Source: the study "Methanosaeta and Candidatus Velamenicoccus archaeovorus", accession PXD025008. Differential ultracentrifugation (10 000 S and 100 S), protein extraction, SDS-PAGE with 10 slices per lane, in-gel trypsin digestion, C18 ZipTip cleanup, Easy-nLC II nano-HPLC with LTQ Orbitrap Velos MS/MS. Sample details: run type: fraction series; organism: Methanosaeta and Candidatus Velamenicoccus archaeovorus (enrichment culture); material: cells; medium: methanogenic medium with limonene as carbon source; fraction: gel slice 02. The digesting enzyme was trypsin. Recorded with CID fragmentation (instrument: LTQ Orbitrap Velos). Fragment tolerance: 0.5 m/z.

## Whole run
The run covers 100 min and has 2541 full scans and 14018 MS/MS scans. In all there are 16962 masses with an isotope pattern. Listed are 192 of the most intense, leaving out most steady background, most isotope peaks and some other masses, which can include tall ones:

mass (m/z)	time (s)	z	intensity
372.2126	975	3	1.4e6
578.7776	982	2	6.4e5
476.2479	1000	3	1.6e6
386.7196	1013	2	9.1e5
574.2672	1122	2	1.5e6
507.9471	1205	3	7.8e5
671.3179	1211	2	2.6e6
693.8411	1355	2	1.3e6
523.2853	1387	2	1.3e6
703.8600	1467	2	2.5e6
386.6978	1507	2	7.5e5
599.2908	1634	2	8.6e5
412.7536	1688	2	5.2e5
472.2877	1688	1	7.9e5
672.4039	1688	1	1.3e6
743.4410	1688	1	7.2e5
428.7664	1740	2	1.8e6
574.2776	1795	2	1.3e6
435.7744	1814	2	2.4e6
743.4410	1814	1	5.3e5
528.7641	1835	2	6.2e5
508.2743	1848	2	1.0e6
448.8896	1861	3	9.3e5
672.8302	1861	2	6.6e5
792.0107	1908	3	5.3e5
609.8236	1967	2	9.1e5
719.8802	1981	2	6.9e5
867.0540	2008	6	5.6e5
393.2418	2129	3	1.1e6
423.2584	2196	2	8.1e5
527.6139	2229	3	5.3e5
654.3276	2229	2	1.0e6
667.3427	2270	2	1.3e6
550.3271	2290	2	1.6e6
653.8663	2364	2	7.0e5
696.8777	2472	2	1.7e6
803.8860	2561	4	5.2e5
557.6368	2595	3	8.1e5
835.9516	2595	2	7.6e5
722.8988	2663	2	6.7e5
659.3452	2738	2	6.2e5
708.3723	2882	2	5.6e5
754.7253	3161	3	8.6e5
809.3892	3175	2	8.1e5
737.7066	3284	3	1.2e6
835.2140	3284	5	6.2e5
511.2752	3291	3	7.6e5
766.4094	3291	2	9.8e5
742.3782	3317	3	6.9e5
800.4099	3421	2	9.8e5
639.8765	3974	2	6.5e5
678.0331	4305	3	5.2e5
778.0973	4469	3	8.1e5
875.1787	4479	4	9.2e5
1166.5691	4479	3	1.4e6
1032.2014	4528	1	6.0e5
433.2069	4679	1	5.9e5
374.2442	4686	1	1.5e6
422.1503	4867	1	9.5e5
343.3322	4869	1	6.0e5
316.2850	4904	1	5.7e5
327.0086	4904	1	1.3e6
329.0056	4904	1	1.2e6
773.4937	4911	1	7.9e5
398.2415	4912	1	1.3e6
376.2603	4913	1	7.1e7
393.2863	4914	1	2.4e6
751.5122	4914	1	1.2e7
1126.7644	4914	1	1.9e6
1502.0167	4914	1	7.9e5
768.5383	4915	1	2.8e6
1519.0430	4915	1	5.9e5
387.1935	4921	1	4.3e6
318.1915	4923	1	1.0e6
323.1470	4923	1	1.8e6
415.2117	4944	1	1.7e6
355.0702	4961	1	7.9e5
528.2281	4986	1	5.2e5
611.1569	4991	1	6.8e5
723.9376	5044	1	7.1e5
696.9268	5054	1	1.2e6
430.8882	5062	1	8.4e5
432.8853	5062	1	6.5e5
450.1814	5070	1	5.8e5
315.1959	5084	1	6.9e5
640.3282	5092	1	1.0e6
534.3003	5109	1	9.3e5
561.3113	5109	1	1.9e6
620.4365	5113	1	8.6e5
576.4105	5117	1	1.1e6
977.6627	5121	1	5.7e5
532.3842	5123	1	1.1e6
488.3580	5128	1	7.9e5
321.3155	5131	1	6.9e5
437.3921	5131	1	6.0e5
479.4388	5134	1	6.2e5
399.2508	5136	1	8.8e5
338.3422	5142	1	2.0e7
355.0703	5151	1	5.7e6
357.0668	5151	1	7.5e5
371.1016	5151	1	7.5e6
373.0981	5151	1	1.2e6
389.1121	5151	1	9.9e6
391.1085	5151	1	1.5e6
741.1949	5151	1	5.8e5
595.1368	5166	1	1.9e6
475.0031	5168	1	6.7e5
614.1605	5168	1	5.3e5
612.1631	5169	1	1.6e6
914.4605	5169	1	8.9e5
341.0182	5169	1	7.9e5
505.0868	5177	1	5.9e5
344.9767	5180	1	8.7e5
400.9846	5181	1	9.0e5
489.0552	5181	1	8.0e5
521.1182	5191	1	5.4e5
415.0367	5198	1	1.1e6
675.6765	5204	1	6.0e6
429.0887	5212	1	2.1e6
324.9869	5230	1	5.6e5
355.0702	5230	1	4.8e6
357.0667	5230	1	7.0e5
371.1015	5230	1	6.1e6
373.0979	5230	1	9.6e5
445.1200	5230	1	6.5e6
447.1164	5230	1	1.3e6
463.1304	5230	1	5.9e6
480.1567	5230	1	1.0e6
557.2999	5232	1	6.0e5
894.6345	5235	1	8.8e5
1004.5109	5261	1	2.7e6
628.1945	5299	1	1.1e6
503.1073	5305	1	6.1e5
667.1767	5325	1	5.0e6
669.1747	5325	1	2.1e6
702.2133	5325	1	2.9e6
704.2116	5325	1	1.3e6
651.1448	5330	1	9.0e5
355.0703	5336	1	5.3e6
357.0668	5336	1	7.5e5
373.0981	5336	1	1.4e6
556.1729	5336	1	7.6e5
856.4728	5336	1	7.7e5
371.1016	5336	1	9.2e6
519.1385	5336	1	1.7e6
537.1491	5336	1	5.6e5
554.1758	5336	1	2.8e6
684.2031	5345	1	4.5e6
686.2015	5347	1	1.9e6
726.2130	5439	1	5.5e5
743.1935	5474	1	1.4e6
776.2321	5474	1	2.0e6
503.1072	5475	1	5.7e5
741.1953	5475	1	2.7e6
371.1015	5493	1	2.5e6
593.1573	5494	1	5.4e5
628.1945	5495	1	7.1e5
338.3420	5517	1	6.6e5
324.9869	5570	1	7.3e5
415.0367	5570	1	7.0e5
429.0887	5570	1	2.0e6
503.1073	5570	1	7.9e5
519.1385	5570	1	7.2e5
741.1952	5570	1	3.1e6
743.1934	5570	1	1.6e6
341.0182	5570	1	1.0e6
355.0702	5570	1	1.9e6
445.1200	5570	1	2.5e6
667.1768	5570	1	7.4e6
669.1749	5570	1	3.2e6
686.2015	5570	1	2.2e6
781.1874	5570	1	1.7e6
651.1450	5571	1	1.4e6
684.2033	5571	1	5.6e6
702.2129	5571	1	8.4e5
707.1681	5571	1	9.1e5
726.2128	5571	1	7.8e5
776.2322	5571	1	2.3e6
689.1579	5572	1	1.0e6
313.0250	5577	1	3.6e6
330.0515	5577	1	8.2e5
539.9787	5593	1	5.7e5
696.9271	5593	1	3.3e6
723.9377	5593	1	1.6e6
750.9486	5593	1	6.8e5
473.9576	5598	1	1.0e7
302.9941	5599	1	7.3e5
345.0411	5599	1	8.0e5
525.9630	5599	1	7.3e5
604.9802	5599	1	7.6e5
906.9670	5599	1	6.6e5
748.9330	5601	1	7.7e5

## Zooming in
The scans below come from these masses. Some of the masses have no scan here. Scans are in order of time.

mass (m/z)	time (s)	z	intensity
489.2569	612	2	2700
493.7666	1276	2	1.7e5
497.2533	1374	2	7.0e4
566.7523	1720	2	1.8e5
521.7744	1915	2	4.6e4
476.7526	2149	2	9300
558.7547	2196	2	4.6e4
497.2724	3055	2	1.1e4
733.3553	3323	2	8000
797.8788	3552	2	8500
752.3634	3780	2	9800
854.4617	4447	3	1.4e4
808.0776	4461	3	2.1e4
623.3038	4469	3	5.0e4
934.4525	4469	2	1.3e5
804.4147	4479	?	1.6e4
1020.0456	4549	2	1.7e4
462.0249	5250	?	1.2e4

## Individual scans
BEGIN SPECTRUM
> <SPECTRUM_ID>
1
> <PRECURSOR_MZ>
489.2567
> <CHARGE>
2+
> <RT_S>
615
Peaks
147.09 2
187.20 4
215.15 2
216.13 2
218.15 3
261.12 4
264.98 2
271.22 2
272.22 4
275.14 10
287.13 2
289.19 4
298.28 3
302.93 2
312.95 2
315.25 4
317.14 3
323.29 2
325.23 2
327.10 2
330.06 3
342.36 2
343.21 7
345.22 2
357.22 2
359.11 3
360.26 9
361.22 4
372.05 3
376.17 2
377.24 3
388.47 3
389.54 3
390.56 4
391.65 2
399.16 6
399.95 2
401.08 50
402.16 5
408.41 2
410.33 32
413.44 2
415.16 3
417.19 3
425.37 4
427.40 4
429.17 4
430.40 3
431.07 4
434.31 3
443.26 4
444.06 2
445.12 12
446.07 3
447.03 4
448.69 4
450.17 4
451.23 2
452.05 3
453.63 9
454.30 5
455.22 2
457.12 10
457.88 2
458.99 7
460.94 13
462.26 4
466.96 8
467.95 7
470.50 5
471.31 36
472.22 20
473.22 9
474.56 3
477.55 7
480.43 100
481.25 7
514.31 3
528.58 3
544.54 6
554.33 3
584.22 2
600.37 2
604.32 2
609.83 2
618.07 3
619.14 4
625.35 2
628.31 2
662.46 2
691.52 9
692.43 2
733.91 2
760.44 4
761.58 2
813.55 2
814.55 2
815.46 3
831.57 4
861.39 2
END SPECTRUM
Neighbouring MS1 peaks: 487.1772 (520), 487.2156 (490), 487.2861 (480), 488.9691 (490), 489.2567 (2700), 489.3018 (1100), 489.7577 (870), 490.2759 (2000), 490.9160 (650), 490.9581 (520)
Hits:
  ASQM(+15.99)AIAAAK 99%
Marked peaks:
- y2, 218.15
- b3, 287.13
- y3, 289.19
- y4, 360.26
- y8 2+, 410.33
- b4-NH3, 417.19
- b4, 434.31
- y9 2+, 453.63
- prec-H2O 2+, 480.43
- y6, 544.54
- y7, 691.52
- y7 iso1, 692.43
- b8, 760.44
- b8 iso1, 761.58
- b9-H2O, 813.55
- b9, 831.57

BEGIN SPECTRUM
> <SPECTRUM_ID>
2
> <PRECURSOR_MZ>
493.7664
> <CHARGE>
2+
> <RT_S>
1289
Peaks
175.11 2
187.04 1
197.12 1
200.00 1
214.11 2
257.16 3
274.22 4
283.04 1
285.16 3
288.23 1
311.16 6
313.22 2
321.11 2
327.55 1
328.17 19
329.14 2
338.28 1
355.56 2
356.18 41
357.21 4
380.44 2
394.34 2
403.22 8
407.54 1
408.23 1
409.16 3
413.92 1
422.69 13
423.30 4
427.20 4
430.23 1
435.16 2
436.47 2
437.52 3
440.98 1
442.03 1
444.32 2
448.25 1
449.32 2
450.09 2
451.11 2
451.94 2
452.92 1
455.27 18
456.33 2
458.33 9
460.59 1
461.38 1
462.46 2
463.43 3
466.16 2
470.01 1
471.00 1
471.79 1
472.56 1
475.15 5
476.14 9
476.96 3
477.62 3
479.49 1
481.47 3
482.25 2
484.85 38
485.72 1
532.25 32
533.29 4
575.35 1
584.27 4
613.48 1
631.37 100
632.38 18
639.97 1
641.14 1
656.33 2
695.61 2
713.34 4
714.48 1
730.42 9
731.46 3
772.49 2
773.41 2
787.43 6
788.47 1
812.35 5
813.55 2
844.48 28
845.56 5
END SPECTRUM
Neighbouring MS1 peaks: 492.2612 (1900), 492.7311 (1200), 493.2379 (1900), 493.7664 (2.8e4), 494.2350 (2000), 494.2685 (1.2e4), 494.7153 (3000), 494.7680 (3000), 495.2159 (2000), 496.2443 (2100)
Hits:
  AAGGVVEEVR 99%
Marked peaks:
- y1, 175.11
- y2, 274.22
- a5, 328.17
- b5, 356.18
- b5 iso1, 357.21
- y3, 403.22
- y8 2+, 422.69
- b6, 455.27
- b6 iso1, 456.33
- y9 2+, 458.33
- prec-H2O 2+, 484.85
- y4, 532.25
- y4 iso1, 533.29
- b7, 584.27
- y5, 631.37
- y5 iso1, 632.38
- y6, 730.42
- y6 iso1, 731.46
- y7, 787.43
- y7 iso1, 788.47
- b9, 812.35
- y8, 844.48
- y8 iso1, 845.56

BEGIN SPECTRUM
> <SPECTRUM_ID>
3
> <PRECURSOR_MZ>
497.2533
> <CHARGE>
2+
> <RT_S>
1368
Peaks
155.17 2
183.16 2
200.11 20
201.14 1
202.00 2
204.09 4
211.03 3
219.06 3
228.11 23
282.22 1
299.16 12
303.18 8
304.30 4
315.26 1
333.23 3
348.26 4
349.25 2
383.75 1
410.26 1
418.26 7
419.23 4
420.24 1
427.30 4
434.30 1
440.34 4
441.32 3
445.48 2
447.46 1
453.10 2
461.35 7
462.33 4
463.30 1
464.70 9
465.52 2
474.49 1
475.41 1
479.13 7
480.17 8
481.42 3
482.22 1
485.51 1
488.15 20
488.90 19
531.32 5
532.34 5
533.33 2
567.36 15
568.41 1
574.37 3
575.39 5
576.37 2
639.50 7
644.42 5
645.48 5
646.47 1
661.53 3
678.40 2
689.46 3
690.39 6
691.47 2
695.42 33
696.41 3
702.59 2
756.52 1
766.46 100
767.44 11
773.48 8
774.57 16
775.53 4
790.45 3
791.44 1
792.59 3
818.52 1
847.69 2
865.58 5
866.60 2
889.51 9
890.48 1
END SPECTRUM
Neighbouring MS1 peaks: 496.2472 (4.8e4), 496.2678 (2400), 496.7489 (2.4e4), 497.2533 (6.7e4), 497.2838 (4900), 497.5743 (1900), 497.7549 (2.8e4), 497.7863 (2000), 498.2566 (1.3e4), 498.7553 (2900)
Hits:
  NLAQAYEGK 99%
Marked peaks:
- a2, 200.11
- y2, 204.09
- b2, 228.11
- b3, 299.16
- y3, 333.23
- y6 2+, 348.26
- b4, 427.30
- y8 2+, 440.34
- prec-H2O 2+, 488.15
- y5, 567.36
- y5 iso1, 568.41
- b6-NH3, 644.42
- b6, 661.53
- y6, 695.42
- y6 iso1, 696.41
- y7, 766.46
- y7 iso1, 767.44
- b7-NH3, 773.48
- b7, 790.45
- b7 iso1, 791.44

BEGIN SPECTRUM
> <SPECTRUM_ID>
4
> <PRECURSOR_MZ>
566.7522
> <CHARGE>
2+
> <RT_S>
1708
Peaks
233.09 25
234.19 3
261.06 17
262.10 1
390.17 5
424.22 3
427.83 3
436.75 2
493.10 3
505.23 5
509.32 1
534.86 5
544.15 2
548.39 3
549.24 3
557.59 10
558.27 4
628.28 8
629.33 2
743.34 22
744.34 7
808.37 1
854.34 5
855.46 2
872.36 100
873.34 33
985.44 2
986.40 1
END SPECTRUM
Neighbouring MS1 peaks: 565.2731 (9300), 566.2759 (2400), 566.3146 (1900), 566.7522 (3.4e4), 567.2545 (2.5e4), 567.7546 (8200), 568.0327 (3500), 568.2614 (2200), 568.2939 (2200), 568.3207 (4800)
Hits:
  FIEDGM(+15.99)YGGK 99%
Marked peaks:
- a2, 233.09
- y3 or b2, 261.06
- b3, 390.17
- y4, 424.22
- y8-H2O 2+, 427.83
- y8 2+, 436.75
- y9 2+, 493.10
- b4, 505.23
- prec-H2O 2+, 557.59
- y6, 628.28
- y6 iso1, 629.33
- y7, 743.34
- y7 iso1, 744.34
- y8, 872.36
- y8 iso1, 873.34
- y9, 985.44
- b9, 986.40

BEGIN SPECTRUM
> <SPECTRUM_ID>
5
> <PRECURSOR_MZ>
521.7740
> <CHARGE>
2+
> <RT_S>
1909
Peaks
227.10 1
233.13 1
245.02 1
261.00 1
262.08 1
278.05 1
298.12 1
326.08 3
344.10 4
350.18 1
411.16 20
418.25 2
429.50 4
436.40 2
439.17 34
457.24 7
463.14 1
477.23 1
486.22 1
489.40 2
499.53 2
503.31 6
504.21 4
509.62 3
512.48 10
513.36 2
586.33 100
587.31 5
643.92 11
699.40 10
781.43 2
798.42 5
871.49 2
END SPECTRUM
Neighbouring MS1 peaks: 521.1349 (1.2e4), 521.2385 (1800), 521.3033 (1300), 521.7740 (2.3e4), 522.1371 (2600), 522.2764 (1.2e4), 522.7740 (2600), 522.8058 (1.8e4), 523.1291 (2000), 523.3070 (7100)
Hits:
  EDVIPAGVDK 99%
Marked peaks:
- b2-H2O, 227.10
- b3-H2O, 326.08
- y4, 418.25
- b4-H2O, 439.17
- b4, 457.24
- prec-H2O 2+, 512.48
- y6, 586.33
- y6 iso1, 587.31
- y7, 699.40
- y8, 798.42

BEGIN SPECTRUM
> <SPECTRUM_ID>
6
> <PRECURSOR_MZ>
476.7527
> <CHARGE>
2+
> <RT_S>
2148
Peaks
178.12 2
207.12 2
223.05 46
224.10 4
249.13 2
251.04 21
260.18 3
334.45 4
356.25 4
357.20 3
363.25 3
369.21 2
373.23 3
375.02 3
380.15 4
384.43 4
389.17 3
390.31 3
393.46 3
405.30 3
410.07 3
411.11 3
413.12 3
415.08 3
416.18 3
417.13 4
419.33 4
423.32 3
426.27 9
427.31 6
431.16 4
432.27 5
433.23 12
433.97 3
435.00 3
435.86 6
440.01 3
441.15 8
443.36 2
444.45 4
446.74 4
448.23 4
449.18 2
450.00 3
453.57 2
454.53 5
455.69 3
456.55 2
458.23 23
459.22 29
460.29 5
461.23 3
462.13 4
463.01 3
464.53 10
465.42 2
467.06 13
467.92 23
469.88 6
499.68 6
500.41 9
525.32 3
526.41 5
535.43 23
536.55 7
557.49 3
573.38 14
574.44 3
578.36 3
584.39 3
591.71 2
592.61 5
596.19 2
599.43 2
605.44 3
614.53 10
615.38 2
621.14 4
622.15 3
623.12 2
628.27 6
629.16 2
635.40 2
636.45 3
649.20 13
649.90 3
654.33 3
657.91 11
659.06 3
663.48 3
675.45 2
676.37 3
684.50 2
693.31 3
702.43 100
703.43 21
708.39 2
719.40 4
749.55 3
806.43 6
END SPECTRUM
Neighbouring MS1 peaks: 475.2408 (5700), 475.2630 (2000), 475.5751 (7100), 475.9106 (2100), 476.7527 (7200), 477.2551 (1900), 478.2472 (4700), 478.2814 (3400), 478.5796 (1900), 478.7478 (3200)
Hits:
  SYEEALLK 98%
Marked peaks:
- a2, 223.05
- b2, 251.04
- y2, 260.18
- y3, 373.23
- b3, 380.15
- y7 2+, 433.23
- prec-H2O 2+, 467.92
- y5, 573.38
- y5 iso1, 574.44
- b6, 693.31
- y6, 702.43
- y6 iso1, 703.43
- b7, 806.43

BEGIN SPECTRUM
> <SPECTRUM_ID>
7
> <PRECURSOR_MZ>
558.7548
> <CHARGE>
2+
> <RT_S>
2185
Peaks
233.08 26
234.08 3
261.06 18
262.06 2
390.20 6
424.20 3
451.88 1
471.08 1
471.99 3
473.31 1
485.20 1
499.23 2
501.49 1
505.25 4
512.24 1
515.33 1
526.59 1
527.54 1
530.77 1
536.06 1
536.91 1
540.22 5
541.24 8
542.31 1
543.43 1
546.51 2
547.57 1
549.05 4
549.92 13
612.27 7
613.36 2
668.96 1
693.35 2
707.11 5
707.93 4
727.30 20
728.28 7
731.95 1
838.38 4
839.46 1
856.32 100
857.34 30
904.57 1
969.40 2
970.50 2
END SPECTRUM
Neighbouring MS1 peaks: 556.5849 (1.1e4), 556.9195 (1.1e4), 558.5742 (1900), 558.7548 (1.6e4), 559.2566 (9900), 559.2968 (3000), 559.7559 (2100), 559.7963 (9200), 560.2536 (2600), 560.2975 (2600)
Relative to scan 4, the neutral mass is about 15.99 Da lighter. Shared peaks include scan 4's b3, b4 and y4. Moved by the same mass: that scan's y6 to 612.27, y7 to 727.30, y8 to 856.32, y9 to 969.40.
Hits:
  FIEDGMYGGK 99%
Marked peaks:
- a2, 233.08
- y3 or b2, 261.06
- b3, 390.20
- y4, 424.20
- b4, 505.25
- prec-H2O 2+, 549.92
- y6, 612.27
- y6 iso1, 613.36
- y7, 727.30
- y7 iso1, 728.28
- y8, 856.32
- y8 iso1, 857.34
- y9, 969.40

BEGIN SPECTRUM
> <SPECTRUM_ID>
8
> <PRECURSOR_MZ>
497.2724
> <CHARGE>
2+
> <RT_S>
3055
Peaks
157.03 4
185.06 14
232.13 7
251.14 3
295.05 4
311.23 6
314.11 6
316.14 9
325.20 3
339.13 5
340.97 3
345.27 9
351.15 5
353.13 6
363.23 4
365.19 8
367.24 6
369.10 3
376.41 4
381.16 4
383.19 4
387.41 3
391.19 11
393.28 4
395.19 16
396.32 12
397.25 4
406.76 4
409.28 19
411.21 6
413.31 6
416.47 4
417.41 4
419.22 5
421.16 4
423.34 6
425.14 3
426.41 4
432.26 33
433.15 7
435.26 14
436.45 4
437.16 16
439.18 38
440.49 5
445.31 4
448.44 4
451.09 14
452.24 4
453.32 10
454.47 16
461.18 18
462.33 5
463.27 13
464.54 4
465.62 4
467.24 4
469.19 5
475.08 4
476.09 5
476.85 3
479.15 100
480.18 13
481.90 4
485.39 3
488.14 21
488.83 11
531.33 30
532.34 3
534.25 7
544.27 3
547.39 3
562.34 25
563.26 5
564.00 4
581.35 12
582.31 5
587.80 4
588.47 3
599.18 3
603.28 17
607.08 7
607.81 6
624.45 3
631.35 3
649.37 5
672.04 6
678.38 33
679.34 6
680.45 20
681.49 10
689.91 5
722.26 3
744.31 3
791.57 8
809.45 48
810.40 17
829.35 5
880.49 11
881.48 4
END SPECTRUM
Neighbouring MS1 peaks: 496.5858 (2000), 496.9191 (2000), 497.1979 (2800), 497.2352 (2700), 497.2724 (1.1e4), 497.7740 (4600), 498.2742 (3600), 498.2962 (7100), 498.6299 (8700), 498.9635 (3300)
Hits:
  SDIFVSLGR 99%
Marked peaks:
- b2-H2O, 185.06
- y2, 232.13
- b3, 316.14
- y3, 345.27
- y4, 432.26
- y4 iso1, 433.15
- a4, 435.26
- b4, 463.27
- prec-H2O 2+, 488.14
- y5, 531.33
- y5 iso1, 532.34
- b5-H2O, 544.27
- b5, 562.34
- b5 iso1, 563.26
- b6-H2O, 631.35
- b6, 649.37
- y6, 678.38
- y6 iso1, 679.34
- y7, 791.57

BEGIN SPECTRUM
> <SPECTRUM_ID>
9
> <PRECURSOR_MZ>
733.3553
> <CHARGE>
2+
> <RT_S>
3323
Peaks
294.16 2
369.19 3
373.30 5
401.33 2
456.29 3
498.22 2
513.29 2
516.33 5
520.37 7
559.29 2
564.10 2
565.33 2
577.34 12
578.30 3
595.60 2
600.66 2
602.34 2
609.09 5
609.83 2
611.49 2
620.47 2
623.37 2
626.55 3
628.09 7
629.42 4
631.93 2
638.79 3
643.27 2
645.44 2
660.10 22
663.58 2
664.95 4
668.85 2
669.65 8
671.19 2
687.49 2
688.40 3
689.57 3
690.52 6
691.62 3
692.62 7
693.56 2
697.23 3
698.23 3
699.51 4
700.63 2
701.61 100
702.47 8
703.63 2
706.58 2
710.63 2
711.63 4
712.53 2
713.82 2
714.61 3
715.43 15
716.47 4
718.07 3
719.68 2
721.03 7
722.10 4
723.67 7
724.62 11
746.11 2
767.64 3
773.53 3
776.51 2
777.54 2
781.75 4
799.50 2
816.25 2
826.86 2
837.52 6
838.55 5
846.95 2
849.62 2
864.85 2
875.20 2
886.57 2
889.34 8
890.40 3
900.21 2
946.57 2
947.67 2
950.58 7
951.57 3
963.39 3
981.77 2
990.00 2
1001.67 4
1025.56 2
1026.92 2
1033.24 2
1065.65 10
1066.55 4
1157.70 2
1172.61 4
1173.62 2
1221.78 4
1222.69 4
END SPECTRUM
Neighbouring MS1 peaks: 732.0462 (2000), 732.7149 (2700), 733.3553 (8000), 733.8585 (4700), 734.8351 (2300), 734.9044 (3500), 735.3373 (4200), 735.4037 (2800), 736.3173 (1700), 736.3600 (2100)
Hits:
  FPGVDIM(+15.99)LGPEM(+15.99)K 99%
Marked peaks:
- a4, 373.30
- b4, 401.33
- b5, 516.33
- y4, 520.37
- y5, 577.34
- y5 iso1, 578.30
- b6, 629.42
- y12 2+, 660.10
- y6, 690.52
- prec-H2O 2+, 724.62
- b7, 776.51
- y7, 837.52
- b9, 946.57
- b9 iso1, 947.67
- y8, 950.58
- y8 iso1, 951.57
- b10-H2O, 1025.56
- y9, 1065.65
- y9 iso1, 1066.55
- b11, 1172.61
- b11 iso1, 1173.62
- y11, 1221.78
- y11 iso1, 1222.69

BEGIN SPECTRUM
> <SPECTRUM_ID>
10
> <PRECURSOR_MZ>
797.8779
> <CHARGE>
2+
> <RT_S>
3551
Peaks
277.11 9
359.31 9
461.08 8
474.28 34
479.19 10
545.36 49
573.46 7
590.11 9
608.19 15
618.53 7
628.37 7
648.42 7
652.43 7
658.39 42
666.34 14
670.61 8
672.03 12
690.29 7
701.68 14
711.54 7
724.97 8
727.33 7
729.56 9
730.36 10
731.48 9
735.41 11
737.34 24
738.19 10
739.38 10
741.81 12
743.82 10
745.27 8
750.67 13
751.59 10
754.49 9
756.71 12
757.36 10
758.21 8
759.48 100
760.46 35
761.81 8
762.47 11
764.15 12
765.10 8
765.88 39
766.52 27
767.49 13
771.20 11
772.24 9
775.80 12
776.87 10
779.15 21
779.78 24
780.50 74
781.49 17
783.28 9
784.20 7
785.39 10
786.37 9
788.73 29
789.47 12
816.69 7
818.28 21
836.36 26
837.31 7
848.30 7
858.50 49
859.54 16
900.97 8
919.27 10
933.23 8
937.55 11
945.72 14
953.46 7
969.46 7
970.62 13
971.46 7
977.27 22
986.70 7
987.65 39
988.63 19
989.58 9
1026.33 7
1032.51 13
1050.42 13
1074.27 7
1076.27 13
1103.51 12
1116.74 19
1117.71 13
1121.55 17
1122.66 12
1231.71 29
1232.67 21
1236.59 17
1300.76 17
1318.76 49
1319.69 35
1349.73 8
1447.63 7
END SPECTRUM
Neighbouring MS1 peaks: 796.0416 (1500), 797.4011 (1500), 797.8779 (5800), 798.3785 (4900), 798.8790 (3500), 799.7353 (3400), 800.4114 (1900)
Hits:
  M(+15.99)ESDEEVTLADLVK 99%
Marked peaks:
- b2, 277.11
- y3, 359.31
- y4, 474.28
- b4, 479.19
- y5, 545.36
- b5, 608.19
- y6, 658.39
- b6, 737.34
- b6 iso1, 738.19
- y7, 759.48
- y7 iso1, 760.46
- b7-H2O, 818.28
- b7, 836.36
- b7 iso1, 837.31
- y8, 858.50
- y8 iso1, 859.54
- b8, 937.55
- y9-NH3, 970.62
- y9-NH3 iso1, 971.46
- y9, 987.65
- y9 iso1, 988.63
- b9-H2O, 1032.51
- b9, 1050.42
- b10-H2O, 1103.51
- y10, 1116.74
- y10 iso1, 1117.71
- b10, 1121.55
- b10 iso1, 1122.66
- y11, 1231.71
- y11 iso1, 1232.67
- b11, 1236.59
- y12-H2O, 1300.76
- y12, 1318.76
- y12 iso1, 1319.69
- b12, 1349.73
- y13, 1447.63

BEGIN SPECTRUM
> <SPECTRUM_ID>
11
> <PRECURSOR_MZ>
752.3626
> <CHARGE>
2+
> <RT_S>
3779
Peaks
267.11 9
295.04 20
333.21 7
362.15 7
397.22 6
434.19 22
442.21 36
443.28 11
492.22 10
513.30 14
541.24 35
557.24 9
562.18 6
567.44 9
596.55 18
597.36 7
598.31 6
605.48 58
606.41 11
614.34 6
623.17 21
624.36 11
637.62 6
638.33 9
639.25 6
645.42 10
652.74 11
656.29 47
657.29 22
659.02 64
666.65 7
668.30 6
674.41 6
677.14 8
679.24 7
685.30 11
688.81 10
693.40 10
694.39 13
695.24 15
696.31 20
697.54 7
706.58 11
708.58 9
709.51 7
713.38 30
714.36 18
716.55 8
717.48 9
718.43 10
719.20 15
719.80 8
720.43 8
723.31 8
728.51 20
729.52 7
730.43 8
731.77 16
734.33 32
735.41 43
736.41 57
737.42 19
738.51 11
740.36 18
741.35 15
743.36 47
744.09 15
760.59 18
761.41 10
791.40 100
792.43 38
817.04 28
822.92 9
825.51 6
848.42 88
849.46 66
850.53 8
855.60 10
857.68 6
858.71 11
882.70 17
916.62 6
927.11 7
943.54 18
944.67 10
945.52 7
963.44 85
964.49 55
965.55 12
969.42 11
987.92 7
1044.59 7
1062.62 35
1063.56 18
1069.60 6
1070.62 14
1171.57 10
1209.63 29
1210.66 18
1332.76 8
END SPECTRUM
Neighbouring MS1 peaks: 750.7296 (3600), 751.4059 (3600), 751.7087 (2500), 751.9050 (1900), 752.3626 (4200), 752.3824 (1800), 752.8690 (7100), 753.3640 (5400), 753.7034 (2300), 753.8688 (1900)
Hits:
  FFFVDGPPYTTGR 90%
Marked peaks:
- a2, 267.11
- b2, 295.04
- y3, 333.21
- y4, 434.19
- b3, 442.21
- b3 iso1, 443.28
- a4, 513.30
- b4, 541.24
- y11 2+, 605.48
- b5-H2O, 638.33
- b5, 656.29
- b5 iso1, 657.29
- a6, 685.30
- y6, 694.39
- b6-H2O, 695.24
- b6, 713.38
- b6 iso1, 714.36
- prec-H2O 2+, 743.36
- y7, 791.40
- y7 iso1, 792.43
- y8, 848.42
- y9, 963.44
- y9 iso1, 964.49
- y10-H2O, 1044.59
- y10, 1062.62
- y10 iso1, 1063.56
- b9, 1070.62
- b10, 1171.57
- y11, 1209.63
- y11 iso1, 1210.66

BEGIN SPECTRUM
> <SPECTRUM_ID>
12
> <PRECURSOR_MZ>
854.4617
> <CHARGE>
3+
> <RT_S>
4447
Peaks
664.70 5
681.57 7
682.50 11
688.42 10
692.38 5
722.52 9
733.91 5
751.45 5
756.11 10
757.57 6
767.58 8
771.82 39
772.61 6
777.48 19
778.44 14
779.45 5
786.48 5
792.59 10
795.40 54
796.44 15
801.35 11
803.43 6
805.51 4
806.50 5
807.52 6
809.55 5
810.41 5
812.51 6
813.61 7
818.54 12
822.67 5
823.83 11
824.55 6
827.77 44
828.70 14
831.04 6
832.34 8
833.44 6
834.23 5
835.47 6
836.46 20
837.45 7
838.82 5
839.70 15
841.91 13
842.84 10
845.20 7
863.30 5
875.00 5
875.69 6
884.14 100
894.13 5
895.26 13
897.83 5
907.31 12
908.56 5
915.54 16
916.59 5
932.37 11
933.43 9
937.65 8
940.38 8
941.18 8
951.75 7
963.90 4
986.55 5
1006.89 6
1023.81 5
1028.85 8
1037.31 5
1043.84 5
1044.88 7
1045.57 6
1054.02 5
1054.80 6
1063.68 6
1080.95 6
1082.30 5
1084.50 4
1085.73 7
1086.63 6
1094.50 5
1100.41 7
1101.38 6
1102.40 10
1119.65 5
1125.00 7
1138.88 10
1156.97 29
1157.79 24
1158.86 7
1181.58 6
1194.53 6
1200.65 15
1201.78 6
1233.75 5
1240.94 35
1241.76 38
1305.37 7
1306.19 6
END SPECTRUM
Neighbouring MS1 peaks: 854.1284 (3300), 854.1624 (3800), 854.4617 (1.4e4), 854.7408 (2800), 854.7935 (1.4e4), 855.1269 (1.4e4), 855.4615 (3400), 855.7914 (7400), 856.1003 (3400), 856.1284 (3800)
Hits:
  ERPDALLPNLGGQN(+0.98)GLNLSLELAR 95%
Marked peaks:
- y6, 688.42
- b15 2+, 767.58
- b7-H2O, 777.48
- b7, 795.40
- b7 iso1, 796.44
- y7, 801.35
- b16 2+, 823.83
- y17 2+, 884.14
- y8, 915.54
- y8 iso1, 916.59
- y18 2+, 940.38
- b21 2+, 1102.40
- b10, 1119.65
- y22 2+, 1138.88
- y11, 1200.65
- y11 iso1, 1201.78

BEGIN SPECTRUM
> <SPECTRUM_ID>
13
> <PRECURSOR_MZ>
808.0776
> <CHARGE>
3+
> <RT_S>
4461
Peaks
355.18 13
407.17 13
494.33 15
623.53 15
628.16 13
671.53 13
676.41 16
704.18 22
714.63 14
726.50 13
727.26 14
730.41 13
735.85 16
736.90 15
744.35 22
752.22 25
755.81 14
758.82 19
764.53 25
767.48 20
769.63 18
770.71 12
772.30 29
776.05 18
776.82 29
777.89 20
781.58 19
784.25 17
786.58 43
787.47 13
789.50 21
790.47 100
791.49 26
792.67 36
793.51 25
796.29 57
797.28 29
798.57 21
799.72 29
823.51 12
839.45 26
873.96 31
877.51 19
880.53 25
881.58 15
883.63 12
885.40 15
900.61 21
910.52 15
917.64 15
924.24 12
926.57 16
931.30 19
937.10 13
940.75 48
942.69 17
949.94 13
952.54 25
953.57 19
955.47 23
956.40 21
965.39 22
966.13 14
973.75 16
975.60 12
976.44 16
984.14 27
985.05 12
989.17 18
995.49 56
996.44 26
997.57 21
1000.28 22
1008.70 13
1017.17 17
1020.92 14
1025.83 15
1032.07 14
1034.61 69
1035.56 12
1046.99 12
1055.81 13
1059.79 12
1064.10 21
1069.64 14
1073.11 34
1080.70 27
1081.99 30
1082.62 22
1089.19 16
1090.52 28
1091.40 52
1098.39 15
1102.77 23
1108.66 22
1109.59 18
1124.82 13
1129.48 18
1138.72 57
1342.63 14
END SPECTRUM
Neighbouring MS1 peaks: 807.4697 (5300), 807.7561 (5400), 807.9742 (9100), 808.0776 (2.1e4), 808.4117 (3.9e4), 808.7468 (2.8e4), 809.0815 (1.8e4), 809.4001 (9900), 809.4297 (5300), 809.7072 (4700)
Hits:
  IQITSPAQLQSFLDQEESM(+15.99)LK 99%
Marked peaks:
- b3, 355.18
- y3, 407.17
- y4, 494.33
- y5 or b6-NH3, 623.53
- b13 2+, 714.63
- y12 2+, 735.85
- y6, 752.22
- y13 2+, 792.67
- b8, 839.45
- y7, 880.53
- y7 iso1, 881.58
- b16 2+, 900.61
- y16 2+, 940.75
- b9, 952.54
- b9 iso1, 953.57
- y17 2+, 984.14
- y8, 995.49
- y8 iso1, 996.44
- b18 2+, 1008.70
- y18 2+, 1034.61
- b19-H2O 2+, 1073.11
- b10, 1080.70
- b19 2+, 1081.99
- y19 2+, 1091.40
- y9, 1108.66
- y9 iso1, 1109.59
- b20 2+, 1138.72
- y11, 1342.63

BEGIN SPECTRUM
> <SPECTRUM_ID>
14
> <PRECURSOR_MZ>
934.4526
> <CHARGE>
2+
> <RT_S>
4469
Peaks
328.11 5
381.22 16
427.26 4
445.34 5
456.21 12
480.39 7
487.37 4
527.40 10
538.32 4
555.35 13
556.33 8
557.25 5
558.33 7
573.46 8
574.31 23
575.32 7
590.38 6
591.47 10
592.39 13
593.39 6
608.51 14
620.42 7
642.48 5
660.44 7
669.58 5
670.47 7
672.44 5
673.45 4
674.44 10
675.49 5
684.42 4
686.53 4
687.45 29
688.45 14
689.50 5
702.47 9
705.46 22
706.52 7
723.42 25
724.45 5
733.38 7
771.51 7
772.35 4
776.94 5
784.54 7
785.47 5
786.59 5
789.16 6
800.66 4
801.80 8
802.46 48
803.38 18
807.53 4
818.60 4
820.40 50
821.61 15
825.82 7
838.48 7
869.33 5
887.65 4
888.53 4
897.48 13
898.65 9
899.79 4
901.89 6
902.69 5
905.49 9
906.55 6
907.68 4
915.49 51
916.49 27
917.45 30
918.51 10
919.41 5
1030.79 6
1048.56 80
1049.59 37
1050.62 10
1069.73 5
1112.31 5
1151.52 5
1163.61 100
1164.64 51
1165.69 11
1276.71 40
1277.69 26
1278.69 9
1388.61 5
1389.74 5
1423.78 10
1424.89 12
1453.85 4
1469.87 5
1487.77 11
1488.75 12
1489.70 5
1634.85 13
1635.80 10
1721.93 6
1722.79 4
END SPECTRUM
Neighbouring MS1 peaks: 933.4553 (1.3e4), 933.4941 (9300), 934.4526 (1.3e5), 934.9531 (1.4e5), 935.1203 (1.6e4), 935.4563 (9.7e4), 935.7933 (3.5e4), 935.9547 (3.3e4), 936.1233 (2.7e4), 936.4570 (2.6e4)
Hits:
  SLDEFLDLPDDQVFSK 99%
Marked peaks:
- y3, 381.22
- b4-H2O, 427.26
- b4, 445.34
- y4, 480.39
- y10-H2O 2+, 573.46
- b5-H2O, 574.31
- y5-H2O, 590.38
- y5-NH3, 591.47
- b5, 592.39
- b5 iso1, 593.39
- y5, 608.51
- b6-H2O, 687.45
- b6-H2O iso1, 688.45
- b6 or y6-H2O, 705.46
- y6, 723.42
- y6 iso1, 724.45
- y13 2+, 776.94
- b7-H2O, 802.46
- b7-H2O iso1, 803.38
- b7, 820.40
- y7, 838.48
- a8, 905.49
- b8-H2O, 915.49
- b8-H2O iso1, 916.49
- y8-H2O, 917.45
- y9, 1048.56
- y9 iso1, 1049.59
- y10, 1163.61
- y10 iso1, 1164.64
- y11, 1276.71
- y11 iso1, 1277.69
- b12, 1388.61
- b12 iso1, 1389.74
- y12, 1423.78
- b13-H2O, 1469.87
- b13, 1487.77
- b13 iso1, 1488.75
- b14, 1634.85
- b14 iso1, 1635.80
- b15, 1721.93
- b15 iso1, 1722.79

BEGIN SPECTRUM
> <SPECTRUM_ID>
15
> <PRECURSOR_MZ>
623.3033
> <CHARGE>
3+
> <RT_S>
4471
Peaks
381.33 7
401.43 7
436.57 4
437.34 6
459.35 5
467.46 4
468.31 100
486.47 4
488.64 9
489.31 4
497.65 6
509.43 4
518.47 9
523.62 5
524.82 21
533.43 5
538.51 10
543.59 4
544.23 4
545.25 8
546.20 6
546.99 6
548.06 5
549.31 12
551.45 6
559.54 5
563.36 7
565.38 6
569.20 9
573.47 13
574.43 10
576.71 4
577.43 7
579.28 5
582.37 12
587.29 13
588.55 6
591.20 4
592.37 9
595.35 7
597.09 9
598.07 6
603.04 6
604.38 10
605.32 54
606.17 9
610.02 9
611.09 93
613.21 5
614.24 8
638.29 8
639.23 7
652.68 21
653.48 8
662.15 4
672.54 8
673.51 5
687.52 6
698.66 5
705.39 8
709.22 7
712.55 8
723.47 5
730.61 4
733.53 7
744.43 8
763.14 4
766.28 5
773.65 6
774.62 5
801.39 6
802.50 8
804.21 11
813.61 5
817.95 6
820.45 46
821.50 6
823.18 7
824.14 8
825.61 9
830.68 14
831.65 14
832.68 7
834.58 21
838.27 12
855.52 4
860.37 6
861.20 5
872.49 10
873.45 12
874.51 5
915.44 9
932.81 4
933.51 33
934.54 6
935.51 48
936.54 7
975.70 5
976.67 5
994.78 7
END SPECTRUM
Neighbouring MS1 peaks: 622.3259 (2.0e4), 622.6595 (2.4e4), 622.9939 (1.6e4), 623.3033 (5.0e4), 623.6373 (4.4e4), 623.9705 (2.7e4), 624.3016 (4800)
Same neutral mass as scan 14, at another charge and at about the same time. Shared peaks include scan 14's b5, b7, y3, y6 and y7.
Hits:
  SLDEFLDLPDDQVFSK 99%
Marked peaks:
- y3, 381.33
- y8 2+, 468.31
- y9 2+, 524.82
- b10 2+ or y10-H2O 2+, 573.47
- y10 2+, 582.37
- b5, 592.37
- b6, 705.39
- y6, 723.47
- b13 2+, 744.43
- b7, 820.45
- y14-H2O 2+, 825.61
- y14 2+, 834.58
- y7, 838.27
- b8, 933.51
- b8 iso1, 934.54
- y8, 935.51
- y8 iso1, 936.54

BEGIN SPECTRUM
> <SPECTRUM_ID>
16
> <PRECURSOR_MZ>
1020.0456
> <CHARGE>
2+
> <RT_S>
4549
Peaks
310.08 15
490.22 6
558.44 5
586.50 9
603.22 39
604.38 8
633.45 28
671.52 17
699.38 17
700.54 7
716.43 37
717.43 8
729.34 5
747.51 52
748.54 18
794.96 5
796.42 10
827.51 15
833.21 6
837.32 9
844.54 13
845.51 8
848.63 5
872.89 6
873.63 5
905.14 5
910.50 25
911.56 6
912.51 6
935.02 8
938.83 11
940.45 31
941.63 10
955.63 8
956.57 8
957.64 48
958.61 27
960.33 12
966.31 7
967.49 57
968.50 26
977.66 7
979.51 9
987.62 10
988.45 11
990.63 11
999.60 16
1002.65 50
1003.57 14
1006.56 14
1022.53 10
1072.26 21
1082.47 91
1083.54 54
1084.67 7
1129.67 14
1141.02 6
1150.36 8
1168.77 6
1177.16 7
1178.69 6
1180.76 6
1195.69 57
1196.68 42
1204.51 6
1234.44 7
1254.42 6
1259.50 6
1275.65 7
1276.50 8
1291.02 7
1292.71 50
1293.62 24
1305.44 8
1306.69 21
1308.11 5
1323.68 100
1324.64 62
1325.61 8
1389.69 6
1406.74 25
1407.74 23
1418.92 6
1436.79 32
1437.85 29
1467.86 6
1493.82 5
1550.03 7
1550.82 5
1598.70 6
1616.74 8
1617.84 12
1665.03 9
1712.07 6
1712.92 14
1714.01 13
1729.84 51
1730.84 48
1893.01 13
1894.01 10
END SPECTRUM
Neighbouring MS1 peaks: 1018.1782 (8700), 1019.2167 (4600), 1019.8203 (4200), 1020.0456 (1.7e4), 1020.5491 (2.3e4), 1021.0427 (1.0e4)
Hits:
  DFLNLIQLDGYNPLIYK 99%
Marked peaks:
- y2, 310.08
- b4, 490.22
- b5, 603.22
- b5 iso1, 604.38
- y5, 633.45
- b6-NH3, 699.38
- b6-NH3 iso1, 700.54
- b6, 716.43
- b6 iso1, 717.43
- y6, 747.51
- y6 iso1, 748.54
- b7-NH3, 827.51
- b7, 844.54
- b7 iso1, 845.51
- y7, 910.50
- y7 iso1, 911.56
- b8, 957.64
- b8 iso1, 958.61
- y8, 967.49
- y8 iso1, 968.50
- y9, 1082.47
- y9 iso1, 1083.54
- b10, 1129.67
- y10-NH3, 1178.69
- y10, 1195.69
- y10 iso1, 1196.68
- b11-NH3, 1275.65
- b11, 1292.71
- b11 iso1, 1293.62
- y11-NH3, 1306.69
- y11, 1323.68
- y11 iso1, 1324.64
- b12-NH3, 1389.69
- b12, 1406.74
- b12 iso1, 1407.74
- y12-H2O, 1418.92
- y12, 1436.79
- y12 iso1, 1437.85
- y13, 1550.03
- b14, 1616.74
- b15-H2O, 1712.07
- b15-NH3, 1712.92
- b15-NH3 iso1, 1714.01
- b15, 1729.84
- b15 iso1, 1730.84
- b16, 1893.01
- b16 iso1, 1894.01

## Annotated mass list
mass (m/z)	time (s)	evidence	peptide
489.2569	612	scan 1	ASQM(+15.99)AIAAAK
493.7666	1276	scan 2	AAGGVVEEVR
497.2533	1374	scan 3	NLAQAYEGK
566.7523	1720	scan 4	FIEDGM(+15.99)YGGK
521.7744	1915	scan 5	EDVIPAGVDK
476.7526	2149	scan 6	SYEEALLK
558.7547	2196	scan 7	FIEDGMYGGK
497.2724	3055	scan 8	SDIFVSLGR
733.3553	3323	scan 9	FPGVDIM(+15.99)LGPEM(+15.99)K
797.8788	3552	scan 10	M(+15.99)ESDEEVTLADLVK
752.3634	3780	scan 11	FFFVDGPPYTTGR
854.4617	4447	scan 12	ERPDALLPNLGGQN(+0.98)GLNLSLELAR
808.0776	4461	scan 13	IQITSPAQLQSFLDQEESM(+15.99)LK
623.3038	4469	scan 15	SLDEFLDLPDDQVFSK
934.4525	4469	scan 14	SLDEFLDLPDDQVFSK
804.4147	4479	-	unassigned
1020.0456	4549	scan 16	DFLNLIQLDGYNPLIYK
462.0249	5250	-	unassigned